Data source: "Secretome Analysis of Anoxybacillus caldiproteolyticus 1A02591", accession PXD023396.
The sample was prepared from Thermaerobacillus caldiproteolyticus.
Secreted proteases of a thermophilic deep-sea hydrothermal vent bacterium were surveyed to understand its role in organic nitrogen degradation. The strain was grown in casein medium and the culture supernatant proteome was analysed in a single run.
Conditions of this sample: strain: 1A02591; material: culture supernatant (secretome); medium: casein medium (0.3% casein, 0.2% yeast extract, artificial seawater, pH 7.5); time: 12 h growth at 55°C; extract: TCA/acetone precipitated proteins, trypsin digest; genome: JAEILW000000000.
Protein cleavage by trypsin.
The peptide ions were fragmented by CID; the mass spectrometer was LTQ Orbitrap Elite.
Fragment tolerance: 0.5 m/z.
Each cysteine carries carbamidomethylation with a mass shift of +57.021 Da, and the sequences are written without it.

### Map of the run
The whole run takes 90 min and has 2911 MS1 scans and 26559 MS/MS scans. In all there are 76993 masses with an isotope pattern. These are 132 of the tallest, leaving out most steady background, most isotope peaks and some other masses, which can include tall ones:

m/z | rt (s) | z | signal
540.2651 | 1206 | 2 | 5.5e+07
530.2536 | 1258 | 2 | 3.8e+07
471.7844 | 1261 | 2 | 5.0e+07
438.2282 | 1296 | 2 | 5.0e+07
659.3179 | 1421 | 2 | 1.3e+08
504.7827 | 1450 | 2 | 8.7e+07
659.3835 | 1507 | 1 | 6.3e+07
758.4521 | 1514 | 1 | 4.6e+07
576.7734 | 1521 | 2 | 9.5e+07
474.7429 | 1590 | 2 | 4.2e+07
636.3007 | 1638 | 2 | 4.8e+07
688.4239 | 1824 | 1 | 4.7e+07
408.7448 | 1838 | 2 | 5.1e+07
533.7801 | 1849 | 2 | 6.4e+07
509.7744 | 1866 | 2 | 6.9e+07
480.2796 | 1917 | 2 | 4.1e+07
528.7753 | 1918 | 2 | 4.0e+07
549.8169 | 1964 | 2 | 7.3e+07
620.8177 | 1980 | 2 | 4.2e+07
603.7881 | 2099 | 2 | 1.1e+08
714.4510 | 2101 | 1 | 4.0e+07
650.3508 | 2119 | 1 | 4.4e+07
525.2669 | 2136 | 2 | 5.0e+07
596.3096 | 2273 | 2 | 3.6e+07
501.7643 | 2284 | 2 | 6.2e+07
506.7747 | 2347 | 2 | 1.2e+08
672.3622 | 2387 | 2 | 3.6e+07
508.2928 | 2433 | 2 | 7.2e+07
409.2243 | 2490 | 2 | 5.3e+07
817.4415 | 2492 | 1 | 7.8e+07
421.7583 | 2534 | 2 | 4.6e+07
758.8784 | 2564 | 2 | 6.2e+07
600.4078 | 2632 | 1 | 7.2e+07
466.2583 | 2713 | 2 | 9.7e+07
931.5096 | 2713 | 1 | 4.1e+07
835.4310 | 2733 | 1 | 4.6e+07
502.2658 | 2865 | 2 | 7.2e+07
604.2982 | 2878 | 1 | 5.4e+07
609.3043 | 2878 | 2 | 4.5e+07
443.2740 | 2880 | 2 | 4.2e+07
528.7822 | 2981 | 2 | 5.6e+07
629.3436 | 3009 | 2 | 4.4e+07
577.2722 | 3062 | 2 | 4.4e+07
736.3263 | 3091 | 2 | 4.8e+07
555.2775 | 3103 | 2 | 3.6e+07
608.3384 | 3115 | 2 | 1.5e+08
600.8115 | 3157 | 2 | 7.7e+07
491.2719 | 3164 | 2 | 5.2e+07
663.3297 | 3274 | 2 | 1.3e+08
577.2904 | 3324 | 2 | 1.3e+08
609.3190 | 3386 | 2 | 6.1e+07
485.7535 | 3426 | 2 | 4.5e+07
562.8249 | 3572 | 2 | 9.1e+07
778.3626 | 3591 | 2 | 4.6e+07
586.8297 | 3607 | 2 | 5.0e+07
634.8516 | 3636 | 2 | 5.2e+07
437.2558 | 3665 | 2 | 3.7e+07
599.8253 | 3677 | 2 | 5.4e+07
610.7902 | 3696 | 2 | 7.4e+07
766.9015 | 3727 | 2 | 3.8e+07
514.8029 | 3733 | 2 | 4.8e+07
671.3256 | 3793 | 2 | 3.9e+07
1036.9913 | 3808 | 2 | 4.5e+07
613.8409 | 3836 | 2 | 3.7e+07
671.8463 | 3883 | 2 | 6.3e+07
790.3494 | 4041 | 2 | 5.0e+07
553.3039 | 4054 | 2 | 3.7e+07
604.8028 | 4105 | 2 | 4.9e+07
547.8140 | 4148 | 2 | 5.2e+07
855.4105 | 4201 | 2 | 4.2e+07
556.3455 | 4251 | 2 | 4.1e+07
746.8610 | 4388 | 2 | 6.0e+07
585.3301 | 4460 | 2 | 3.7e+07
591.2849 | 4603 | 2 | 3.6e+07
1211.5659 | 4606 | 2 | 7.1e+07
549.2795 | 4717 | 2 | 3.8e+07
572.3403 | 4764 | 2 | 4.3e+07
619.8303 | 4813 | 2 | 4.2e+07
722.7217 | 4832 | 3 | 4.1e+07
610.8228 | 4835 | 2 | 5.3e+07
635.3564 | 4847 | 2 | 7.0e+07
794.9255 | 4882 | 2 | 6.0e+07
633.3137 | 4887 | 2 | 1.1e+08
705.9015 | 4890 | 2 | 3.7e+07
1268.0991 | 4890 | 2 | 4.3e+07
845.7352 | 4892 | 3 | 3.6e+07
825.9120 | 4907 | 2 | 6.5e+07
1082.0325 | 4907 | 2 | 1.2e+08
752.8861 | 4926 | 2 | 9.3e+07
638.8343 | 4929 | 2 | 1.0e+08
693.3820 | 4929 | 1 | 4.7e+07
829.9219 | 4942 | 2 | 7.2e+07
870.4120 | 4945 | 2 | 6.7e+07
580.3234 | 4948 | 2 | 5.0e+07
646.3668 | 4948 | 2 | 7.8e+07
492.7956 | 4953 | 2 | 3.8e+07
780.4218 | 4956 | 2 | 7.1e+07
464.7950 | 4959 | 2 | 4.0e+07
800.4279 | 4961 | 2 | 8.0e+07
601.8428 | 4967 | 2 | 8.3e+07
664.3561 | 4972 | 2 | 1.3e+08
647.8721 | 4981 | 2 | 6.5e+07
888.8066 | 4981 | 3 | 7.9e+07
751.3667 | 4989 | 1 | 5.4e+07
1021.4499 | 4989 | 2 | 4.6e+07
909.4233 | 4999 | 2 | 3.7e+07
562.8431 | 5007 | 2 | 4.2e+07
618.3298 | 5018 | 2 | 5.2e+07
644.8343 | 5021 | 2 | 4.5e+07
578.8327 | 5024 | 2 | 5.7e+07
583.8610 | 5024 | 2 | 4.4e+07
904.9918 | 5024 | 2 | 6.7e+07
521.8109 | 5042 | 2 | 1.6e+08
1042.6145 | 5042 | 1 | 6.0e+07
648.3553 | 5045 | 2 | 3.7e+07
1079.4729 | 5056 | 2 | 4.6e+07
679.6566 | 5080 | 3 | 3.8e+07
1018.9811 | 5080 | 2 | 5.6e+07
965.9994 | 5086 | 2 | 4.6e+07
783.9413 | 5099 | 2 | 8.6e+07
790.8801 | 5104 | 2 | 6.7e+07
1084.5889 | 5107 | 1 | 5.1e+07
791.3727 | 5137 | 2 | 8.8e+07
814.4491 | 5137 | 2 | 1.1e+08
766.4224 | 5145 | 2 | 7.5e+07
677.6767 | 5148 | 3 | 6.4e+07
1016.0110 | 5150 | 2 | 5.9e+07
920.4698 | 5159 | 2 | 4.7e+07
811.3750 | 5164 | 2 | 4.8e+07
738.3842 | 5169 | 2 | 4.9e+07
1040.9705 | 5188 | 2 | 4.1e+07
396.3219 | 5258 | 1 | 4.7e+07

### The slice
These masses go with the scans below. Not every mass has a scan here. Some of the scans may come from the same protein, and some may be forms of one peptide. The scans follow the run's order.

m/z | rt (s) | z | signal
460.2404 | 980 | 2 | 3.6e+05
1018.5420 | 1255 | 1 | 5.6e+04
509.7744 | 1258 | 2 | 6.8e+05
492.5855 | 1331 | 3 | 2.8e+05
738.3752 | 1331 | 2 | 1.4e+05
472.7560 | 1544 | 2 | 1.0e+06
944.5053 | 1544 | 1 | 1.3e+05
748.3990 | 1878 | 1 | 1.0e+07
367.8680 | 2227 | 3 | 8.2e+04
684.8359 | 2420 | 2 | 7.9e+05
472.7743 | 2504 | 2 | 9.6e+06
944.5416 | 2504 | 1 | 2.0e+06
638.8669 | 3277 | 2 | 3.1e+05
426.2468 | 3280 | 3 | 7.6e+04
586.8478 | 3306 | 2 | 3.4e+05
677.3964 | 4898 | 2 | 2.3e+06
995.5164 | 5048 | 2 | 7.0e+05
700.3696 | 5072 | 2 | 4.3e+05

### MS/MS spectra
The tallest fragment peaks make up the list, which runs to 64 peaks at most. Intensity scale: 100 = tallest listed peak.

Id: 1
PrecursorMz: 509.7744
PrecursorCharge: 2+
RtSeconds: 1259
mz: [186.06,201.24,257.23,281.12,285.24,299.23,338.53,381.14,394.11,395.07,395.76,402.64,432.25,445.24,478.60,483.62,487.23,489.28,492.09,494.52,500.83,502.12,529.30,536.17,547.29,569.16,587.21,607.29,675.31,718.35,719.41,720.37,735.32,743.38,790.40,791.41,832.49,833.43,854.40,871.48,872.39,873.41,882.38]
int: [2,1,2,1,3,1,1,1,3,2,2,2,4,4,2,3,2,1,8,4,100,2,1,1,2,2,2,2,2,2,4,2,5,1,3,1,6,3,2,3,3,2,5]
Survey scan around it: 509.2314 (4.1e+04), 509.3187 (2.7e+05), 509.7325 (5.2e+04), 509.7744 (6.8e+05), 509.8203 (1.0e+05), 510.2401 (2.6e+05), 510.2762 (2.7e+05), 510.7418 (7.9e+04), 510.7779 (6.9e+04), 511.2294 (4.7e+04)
Ions assigned: 432.25 (y4); 790.40 (y7); 445.24 (y8²⁺); 871.48 (y8-H2O); 854.40 (b8-H2O); 500.83 (precursor-H2O²⁺); 791.41 (y7 isotope)
Suggested sequence: EVDKDTALK
Est. probability: 95%
Protein: Bifunctional purine biosynthesis protein PurH (purH, A0A7V9ZAF3, Thermaerobacillus caldiproteolyticus)

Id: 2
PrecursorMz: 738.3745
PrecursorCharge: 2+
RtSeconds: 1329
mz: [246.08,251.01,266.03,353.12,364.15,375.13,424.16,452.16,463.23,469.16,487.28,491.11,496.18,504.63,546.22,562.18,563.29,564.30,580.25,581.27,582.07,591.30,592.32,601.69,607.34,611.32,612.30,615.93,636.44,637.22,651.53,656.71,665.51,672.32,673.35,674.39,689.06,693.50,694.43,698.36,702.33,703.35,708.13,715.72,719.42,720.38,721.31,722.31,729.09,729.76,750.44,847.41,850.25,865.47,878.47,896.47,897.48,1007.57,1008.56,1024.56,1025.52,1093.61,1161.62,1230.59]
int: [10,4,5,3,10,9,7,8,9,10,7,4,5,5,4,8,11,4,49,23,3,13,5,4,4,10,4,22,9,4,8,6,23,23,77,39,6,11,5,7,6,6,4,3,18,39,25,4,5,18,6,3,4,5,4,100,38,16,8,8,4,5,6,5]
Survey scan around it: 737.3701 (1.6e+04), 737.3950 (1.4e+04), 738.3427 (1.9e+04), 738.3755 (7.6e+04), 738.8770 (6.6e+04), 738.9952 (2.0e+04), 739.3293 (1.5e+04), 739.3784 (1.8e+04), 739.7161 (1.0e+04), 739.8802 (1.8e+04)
Ions assigned: 246.08 (y2); 611.32 (y5); 698.36 (y6); 896.47 (y8); 1024.56 (y9); 1161.62 (y10); 689.06 (y12²⁺); 452.16 (b4); 580.25 (b5); 865.47 (b8); 1093.61 (b10); 1230.59 (b11); 615.93 (b11²⁺); 665.51 (b12²⁺); 496.18 (y4-H2O); 878.47 (y8-H2O); 1007.57 (y9-NH3); 636.44 (y11-H2O²⁺); 562.18 (b5-H2O); 563.29 (b5-NH3); 847.41 (b8-H2O); 424.16 (a4); 750.44 (a7); 564.30 (b5-NH3 isotope); 581.27 (b5 isotope); 612.30 (y5 isotope); 897.48 (y8 isotope); 1008.56 (y9-NH3 isotope); 1025.52 (y9 isotope)
Suggested sequence: VSQHQPTSPMHVK
Est. probability: 99%
Protein: Lipoprotein (HNR31_000880, A0A7V9Z557, Thermaerobacillus caldiproteolyticus)

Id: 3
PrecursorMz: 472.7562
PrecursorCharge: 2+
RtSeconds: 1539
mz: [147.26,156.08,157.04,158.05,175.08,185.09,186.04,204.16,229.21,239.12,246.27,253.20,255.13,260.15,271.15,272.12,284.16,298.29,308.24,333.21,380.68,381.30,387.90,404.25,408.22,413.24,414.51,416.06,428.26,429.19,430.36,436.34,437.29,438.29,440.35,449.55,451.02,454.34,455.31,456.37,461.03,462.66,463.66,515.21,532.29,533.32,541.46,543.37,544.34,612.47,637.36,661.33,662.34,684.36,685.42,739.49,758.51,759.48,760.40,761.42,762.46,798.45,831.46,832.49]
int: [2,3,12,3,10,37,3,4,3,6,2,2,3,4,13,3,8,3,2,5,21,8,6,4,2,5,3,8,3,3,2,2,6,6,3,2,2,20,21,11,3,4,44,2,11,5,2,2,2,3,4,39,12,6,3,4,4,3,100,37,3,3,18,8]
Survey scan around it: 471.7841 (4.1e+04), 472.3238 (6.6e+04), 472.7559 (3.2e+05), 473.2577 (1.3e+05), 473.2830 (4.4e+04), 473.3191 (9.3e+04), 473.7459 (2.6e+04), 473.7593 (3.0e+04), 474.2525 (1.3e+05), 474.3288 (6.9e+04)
Ions assigned: 147.26 (y1); 333.21 (y3); 404.25 (y4); 532.29 (y5); 661.33 (y6); 760.40 (y7); 380.68 (y7²⁺); 831.46 (y8); 185.09 (b2); 284.16 (b3); 413.24 (b4); 541.46 (b5); 612.47 (b6); 798.45 (b8); 515.21 (y5-NH3); 157.04 (a2); 463.66 (precursor-H2O²⁺); 533.32 (y5 isotope); 662.34 (y6 isotope); 761.42 (y7 isotope); 832.49 (y8 isotope)
Suggested sequence: IAVEQAGEK
Est. probability: 99%
Protein: Bifunctional purine biosynthesis protein PurH (purH, A0A7V9ZAF3, Thermaerobacillus caldiproteolyticus)

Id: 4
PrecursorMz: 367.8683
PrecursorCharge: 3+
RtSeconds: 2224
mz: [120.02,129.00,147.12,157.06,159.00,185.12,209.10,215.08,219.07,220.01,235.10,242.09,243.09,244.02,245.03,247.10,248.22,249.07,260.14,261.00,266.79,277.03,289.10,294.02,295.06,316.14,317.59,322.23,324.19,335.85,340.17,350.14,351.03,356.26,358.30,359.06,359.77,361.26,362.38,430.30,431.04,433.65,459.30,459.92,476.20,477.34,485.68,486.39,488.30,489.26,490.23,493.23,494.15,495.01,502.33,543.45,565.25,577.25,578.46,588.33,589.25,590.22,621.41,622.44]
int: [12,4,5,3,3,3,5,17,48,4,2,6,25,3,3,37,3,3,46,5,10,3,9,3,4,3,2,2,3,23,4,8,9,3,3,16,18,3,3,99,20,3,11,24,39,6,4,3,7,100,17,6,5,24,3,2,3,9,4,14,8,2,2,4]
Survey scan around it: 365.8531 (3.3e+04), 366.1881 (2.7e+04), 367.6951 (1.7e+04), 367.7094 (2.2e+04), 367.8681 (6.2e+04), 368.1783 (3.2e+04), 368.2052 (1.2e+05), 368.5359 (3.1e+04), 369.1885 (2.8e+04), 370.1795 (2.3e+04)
Ions assigned: 147.12 (y1); 266.79 (y5²⁺); 430.30 (y8²⁺); 495.01 (y9²⁺); 243.09 (b2); 356.26 (b3); 215.08 (a2)
Suggested sequence: LELVDDGGRK
Est. probability: 80%
Lower-ranked matches: none of these [20%]
Protein: Lipoprotein (HNR31_000880, A0A7V9Z557, Thermaerobacillus caldiproteolyticus), if the peptide is right

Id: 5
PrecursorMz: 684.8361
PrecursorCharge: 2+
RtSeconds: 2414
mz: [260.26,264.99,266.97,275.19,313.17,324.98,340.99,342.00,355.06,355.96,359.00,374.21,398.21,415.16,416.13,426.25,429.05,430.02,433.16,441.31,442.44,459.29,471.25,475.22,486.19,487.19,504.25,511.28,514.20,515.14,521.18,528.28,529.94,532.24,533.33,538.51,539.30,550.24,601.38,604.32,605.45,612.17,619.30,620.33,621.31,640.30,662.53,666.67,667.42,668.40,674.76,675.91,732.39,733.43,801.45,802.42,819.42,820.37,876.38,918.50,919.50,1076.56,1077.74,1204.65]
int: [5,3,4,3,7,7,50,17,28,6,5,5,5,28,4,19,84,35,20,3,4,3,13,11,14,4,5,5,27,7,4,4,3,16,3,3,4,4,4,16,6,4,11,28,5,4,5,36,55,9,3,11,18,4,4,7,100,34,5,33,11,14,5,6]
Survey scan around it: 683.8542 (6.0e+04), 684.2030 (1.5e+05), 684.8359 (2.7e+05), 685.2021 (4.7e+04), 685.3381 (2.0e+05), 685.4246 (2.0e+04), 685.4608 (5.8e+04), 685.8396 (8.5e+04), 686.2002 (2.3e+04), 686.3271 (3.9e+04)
Ions assigned: 260.26 (y2); 374.21 (y3); 475.22 (y4); 604.32 (y5); 732.39 (y6); 819.42 (y7); 918.50 (y8); 1076.56 (y10); 620.33 (y11²⁺); 550.24 (b5); 801.45 (y7-H2O); 802.42 (y7-NH3); 275.19 (b2-H2O); 433.16 (b4-H2O); 532.24 (b5-H2O); 619.30 (b6-H2O); 876.38 (b8-H2O); 1204.65 (b11-H2O); 675.91 (precursor-H2O²⁺); 533.33 (b5-H2O isotope); 605.45 (y5 isotope); 733.43 (y6 isotope); 820.37 (y7 isotope); 919.50 (y8 isotope); 1077.74 (y10 isotope)
Suggested sequence: EYGTVSQETNLK
Est. probability: 99%
Protein: Bifunctional purine biosynthesis protein PurH (purH, A0A7V9ZAF3, Thermaerobacillus caldiproteolyticus)

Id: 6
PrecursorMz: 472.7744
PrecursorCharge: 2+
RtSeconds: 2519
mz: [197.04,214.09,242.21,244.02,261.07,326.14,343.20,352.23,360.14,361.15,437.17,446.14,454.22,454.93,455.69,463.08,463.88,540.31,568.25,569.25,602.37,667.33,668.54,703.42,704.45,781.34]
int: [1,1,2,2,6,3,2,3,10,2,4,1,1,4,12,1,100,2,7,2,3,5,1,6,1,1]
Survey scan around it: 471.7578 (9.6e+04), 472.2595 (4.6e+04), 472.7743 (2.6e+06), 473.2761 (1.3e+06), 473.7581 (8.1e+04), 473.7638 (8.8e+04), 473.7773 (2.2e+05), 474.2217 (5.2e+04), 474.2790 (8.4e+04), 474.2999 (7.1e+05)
Ions assigned: 261.07 (y2); 360.14 (y3); 602.37 (y5); 703.42 (y6); 352.23 (y6²⁺); 242.21 (b2); 326.14 (b3-NH3); 568.25 (b5-NH3); 667.33 (b6-NH3); 463.88 (precursor-H2O²⁺); 361.15 (y3 isotope); 569.25 (b5-NH3 isotope); 704.45 (y6 isotope)
Suggested sequence: QLTEIVNK
Est. probability: 98%
Protein: Starvation-inducible DNA-binding protein (HNR31_000650, A0A7V9Z4N7, Thermaerobacillus caldiproteolyticus)

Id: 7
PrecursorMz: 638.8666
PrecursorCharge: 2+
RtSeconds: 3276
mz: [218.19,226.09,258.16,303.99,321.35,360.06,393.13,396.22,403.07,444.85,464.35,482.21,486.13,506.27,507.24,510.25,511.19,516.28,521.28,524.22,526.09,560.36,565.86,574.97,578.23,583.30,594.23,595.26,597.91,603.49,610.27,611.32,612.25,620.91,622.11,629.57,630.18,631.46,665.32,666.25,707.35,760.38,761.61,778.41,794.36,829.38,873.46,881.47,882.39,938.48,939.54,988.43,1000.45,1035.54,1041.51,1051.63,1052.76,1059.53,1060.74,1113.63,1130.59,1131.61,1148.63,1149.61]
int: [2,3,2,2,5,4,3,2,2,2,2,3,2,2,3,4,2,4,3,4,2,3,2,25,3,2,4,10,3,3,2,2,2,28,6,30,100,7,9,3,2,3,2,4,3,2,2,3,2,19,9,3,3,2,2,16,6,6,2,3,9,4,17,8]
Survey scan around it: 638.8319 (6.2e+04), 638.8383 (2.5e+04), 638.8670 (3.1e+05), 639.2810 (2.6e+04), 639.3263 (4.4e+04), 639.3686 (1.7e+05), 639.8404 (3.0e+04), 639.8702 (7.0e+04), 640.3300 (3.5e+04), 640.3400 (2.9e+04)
Ions assigned: 218.19 (y2); 360.06 (y4); 560.36 (y6); 707.35 (y7); 794.36 (y8); 881.47 (y9); 938.48 (y10); 1051.63 (y11); 1148.63 (y12); 574.97 (y12²⁺); 226.09 (b2); 396.22 (b4); 988.43 (b10); 1059.53 (b11); 1130.59 (b12); 321.35 (b3-H2O); 1041.51 (b11-H2O); 1113.63 (b12-NH3); 630.18 (precursor-H2O²⁺); 882.39 (y9 isotope); 939.54 (y10 isotope); 1052.76 (y11 isotope); 1149.61 (y12 isotope)
Suggested sequence: KPLGSSFSIAAAK
Est. probability: 99%
Protein: Bifunctional purine biosynthesis protein PurH (purH, A0A7V9ZAF3, Thermaerobacillus caldiproteolyticus)

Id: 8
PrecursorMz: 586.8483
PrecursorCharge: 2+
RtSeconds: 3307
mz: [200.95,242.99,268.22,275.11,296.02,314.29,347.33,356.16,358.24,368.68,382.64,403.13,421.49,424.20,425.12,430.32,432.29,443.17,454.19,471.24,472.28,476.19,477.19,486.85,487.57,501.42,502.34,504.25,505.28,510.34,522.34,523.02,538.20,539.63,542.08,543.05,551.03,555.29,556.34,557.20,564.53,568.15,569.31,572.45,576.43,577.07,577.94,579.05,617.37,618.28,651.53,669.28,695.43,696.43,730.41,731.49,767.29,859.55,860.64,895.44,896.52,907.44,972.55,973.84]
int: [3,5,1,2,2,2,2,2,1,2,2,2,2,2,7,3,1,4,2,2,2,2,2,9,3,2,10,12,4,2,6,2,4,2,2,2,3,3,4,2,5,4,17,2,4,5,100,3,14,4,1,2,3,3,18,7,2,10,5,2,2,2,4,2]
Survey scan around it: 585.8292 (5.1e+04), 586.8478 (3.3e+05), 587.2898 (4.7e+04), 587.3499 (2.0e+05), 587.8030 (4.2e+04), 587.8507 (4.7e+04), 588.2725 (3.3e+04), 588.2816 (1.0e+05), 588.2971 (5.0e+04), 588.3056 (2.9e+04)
Ions assigned: 403.13 (y3); 504.25 (y4); 617.37 (y5); 730.41 (y6); 859.55 (y7); 430.32 (y7²⁺); 972.55 (y8); 486.85 (y8²⁺); 522.34 (y9²⁺); 200.95 (b2); 443.17 (b4); 556.34 (b5); 669.28 (b6); 296.02 (b3-H2O); 425.12 (b4-H2O); 538.20 (b5-H2O); 577.94 (precursor-H2O²⁺); 505.28 (y4 isotope); 618.28 (y5 isotope); 731.49 (y6 isotope); 860.64 (y7 isotope)
Suggested sequence: EALEILTQKK
Est. probability: 99%
Protein: Bifunctional purine biosynthesis protein PurH (purH, A0A7V9ZAF3, Thermaerobacillus caldiproteolyticus)

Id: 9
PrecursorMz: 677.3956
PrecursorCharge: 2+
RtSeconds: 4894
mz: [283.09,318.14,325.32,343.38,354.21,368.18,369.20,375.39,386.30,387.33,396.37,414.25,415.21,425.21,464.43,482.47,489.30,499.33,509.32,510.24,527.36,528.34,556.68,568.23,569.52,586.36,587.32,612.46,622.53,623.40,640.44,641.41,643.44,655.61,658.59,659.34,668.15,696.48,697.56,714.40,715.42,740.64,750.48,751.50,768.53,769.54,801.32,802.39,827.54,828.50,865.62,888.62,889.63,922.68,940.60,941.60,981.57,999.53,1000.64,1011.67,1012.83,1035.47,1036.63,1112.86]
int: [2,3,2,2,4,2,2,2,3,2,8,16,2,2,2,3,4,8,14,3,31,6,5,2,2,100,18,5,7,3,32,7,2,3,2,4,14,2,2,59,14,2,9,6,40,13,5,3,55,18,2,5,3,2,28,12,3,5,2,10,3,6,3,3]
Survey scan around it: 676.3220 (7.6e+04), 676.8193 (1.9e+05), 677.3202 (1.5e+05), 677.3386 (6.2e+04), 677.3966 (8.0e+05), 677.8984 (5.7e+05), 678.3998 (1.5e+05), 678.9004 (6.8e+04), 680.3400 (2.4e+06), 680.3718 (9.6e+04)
Ions assigned: 375.39 (y3); 489.30 (y5); 586.36 (y6); 714.40 (y7); 827.54 (y8); 940.60 (y9); 1011.67 (y10); 343.38 (b4); 414.25 (b5); 527.36 (b6); 640.44 (b7); 768.53 (b8); 865.62 (b9); 696.48 (y7-H2O); 325.32 (b4-H2O); 396.37 (b5-H2O); 509.32 (b6-H2O); 750.48 (b8-H2O); 386.30 (a5); 499.33 (a6); 612.46 (a7); 668.15 (precursor-H2O²⁺); 510.24 (b6-H2O isotope); 528.34 (b6 isotope); 587.32 (y6 isotope); 641.41 (b7 isotope); 715.42 (y7 isotope); 769.54 (b8 isotope); 828.50 (y8 isotope); 941.60 (y9 isotope); 1012.83 (y10 isotope)
Suggested sequence: AGITAIIQPGGSIR
Est. probability: 99%
Protein: Bifunctional purine biosynthesis protein PurH (purH, A0A7V9ZAF3, Thermaerobacillus caldiproteolyticus)

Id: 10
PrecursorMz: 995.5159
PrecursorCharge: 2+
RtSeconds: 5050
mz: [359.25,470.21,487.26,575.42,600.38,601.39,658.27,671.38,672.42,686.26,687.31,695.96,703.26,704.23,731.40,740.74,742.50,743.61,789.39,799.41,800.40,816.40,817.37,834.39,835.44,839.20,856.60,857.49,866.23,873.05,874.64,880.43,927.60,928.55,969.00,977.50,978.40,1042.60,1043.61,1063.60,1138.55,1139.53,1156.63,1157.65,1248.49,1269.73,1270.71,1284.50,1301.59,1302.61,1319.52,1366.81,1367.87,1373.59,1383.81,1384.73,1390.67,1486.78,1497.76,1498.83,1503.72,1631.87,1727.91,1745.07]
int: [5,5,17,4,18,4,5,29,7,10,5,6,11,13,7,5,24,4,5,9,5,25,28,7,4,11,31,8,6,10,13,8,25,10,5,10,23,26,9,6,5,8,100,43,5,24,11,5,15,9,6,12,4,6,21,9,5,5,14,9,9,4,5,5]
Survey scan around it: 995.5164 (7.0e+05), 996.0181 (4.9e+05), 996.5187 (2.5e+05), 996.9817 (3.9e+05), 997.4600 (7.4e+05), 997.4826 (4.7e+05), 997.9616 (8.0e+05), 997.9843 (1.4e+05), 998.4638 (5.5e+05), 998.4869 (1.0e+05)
Ions assigned: 359.25 (y3); 487.26 (y4); 600.38 (y5); 671.38 (y6); 742.50 (y7); 856.60 (y8); 927.60 (y9); 1042.60 (y10); 1156.63 (y11); 1269.73 (y12); 1383.81 (y13); 1497.76 (y14); 874.64 (y16²⁺); 834.39 (b7); 1063.60 (b9); 1248.49 (b11); 1319.52 (b12); 1390.67 (b13); 1503.72 (b14); 1631.87 (b15); 470.21 (y4-NH3); 1138.55 (y11-H2O); 1139.53 (y11-NH3); 1366.81 (y13-NH3); 703.26 (b6-H2O); 704.23 (b6-NH3); 816.40 (b7-H2O); 817.37 (b7-NH3); 1301.59 (b12-H2O); 1373.59 (b13-NH3); 1486.78 (b14-NH3); 1727.91 (b16-NH3); 601.39 (y5 isotope); 672.42 (y6 isotope); 743.61 (y7 isotope); 835.44 (b7 isotope); 857.49 (y8 isotope); 928.55 (y9 isotope); 1043.61 (y10 isotope); 1157.65 (y11 isotope); 1270.71 (y12 isotope); 1367.87 (y13-NH3 isotope); 1384.73 (y13 isotope); 1498.83 (y14 isotope)
Suggested sequence: ELSYNNINDANAALQIVK
Est. probability: 99%
Protein: Bifunctional purine biosynthesis protein PurH (purH, A0A7V9ZAF3, Thermaerobacillus caldiproteolyticus)

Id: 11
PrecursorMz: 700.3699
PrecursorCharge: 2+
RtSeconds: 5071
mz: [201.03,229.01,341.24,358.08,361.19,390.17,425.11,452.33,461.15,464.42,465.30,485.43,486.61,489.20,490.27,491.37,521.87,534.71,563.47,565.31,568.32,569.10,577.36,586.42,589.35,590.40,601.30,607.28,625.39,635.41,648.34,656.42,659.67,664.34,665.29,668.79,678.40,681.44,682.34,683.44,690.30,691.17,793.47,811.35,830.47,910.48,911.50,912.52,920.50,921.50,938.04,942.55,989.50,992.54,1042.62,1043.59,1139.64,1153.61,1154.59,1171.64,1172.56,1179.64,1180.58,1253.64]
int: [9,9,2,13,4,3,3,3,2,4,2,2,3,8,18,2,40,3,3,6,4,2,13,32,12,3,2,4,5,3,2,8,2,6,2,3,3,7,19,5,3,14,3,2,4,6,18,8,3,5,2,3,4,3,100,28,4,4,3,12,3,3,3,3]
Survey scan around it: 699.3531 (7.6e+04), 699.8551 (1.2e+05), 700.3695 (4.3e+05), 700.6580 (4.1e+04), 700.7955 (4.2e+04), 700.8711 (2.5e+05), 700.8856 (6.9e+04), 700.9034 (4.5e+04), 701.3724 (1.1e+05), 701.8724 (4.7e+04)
Ions assigned: 361.19 (y3); 490.27 (y4); 589.35 (y5); 830.47 (y7); 1042.62 (y9); 521.87 (y9²⁺); 1171.64 (y10); 586.42 (y10²⁺); 229.01 (b2); 358.08 (b3); 811.35 (b7); 910.48 (b8); 1253.64 (b11); 1153.61 (y10-H2O); 577.36 (y10-H2O²⁺); 201.03 (a2); 691.17 (precursor-H2O²⁺); 491.37 (y4 isotope); 590.40 (y5 isotope); 1043.59 (y9 isotope); 1172.56 (y10 isotope)
Suggested sequence: DIEPDQLVETIK
Est. probability: 99%
Protein: DNA-binding NarL/FixJ family response regulator (HNR31_001496, A0A7V9Z696, Thermaerobacillus caldiproteolyticus)

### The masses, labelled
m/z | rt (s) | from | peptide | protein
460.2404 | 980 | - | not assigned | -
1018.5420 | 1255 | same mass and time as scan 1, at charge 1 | EVDKDTALK | purH
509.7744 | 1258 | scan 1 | EVDKDTALK | purH
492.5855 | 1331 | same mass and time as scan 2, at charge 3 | VSQHQPTSPMHVK | Lipoprotein (A0A7V9Z557)
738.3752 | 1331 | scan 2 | VSQHQPTSPMHVK | Lipoprotein (A0A7V9Z557)
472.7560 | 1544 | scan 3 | IAVEQAGEK | purH
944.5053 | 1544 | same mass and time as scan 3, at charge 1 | IAVEQAGEK | purH
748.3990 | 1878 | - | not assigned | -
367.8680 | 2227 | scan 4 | LELVDDGGRK (uncertain) | Lipoprotein (A0A7V9Z557), if the peptide is right
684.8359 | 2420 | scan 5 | EYGTVSQETNLK | purH
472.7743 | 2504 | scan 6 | QLTEIVNK | Starvation-inducible DNA-binding protein (A0A7V9Z4N7)
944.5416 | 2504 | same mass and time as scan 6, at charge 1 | QLTEIVNK | Starvation-inducible DNA-binding protein (A0A7V9Z4N7)
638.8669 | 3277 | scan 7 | KPLGSSFSIAAAK | purH
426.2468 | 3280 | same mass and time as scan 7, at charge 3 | KPLGSSFSIAAAK | purH
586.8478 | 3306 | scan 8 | EALEILTQKK | purH
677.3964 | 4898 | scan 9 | AGITAIIQPGGSIR | purH
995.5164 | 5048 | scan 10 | ELSYNNINDANAALQIVK | purH
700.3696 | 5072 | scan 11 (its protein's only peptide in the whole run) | DIEPDQLVETIK | DNA-binding NarL/FixJ family response regulator (A0A7V9Z696) (rests on one peptide)

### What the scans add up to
- Scans 1, 3, 5, 7, 8, 9 and 10: 7 peptides of Bifunctional purine biosynthesis protein PurH (purH, A0A7V9ZAF3, Thermaerobacillus caldiproteolyticus). These scans cover residues 160-171, 228-240, 246-263, 312-320, 337-346, 442-450 and 474-487 of its 512 residues.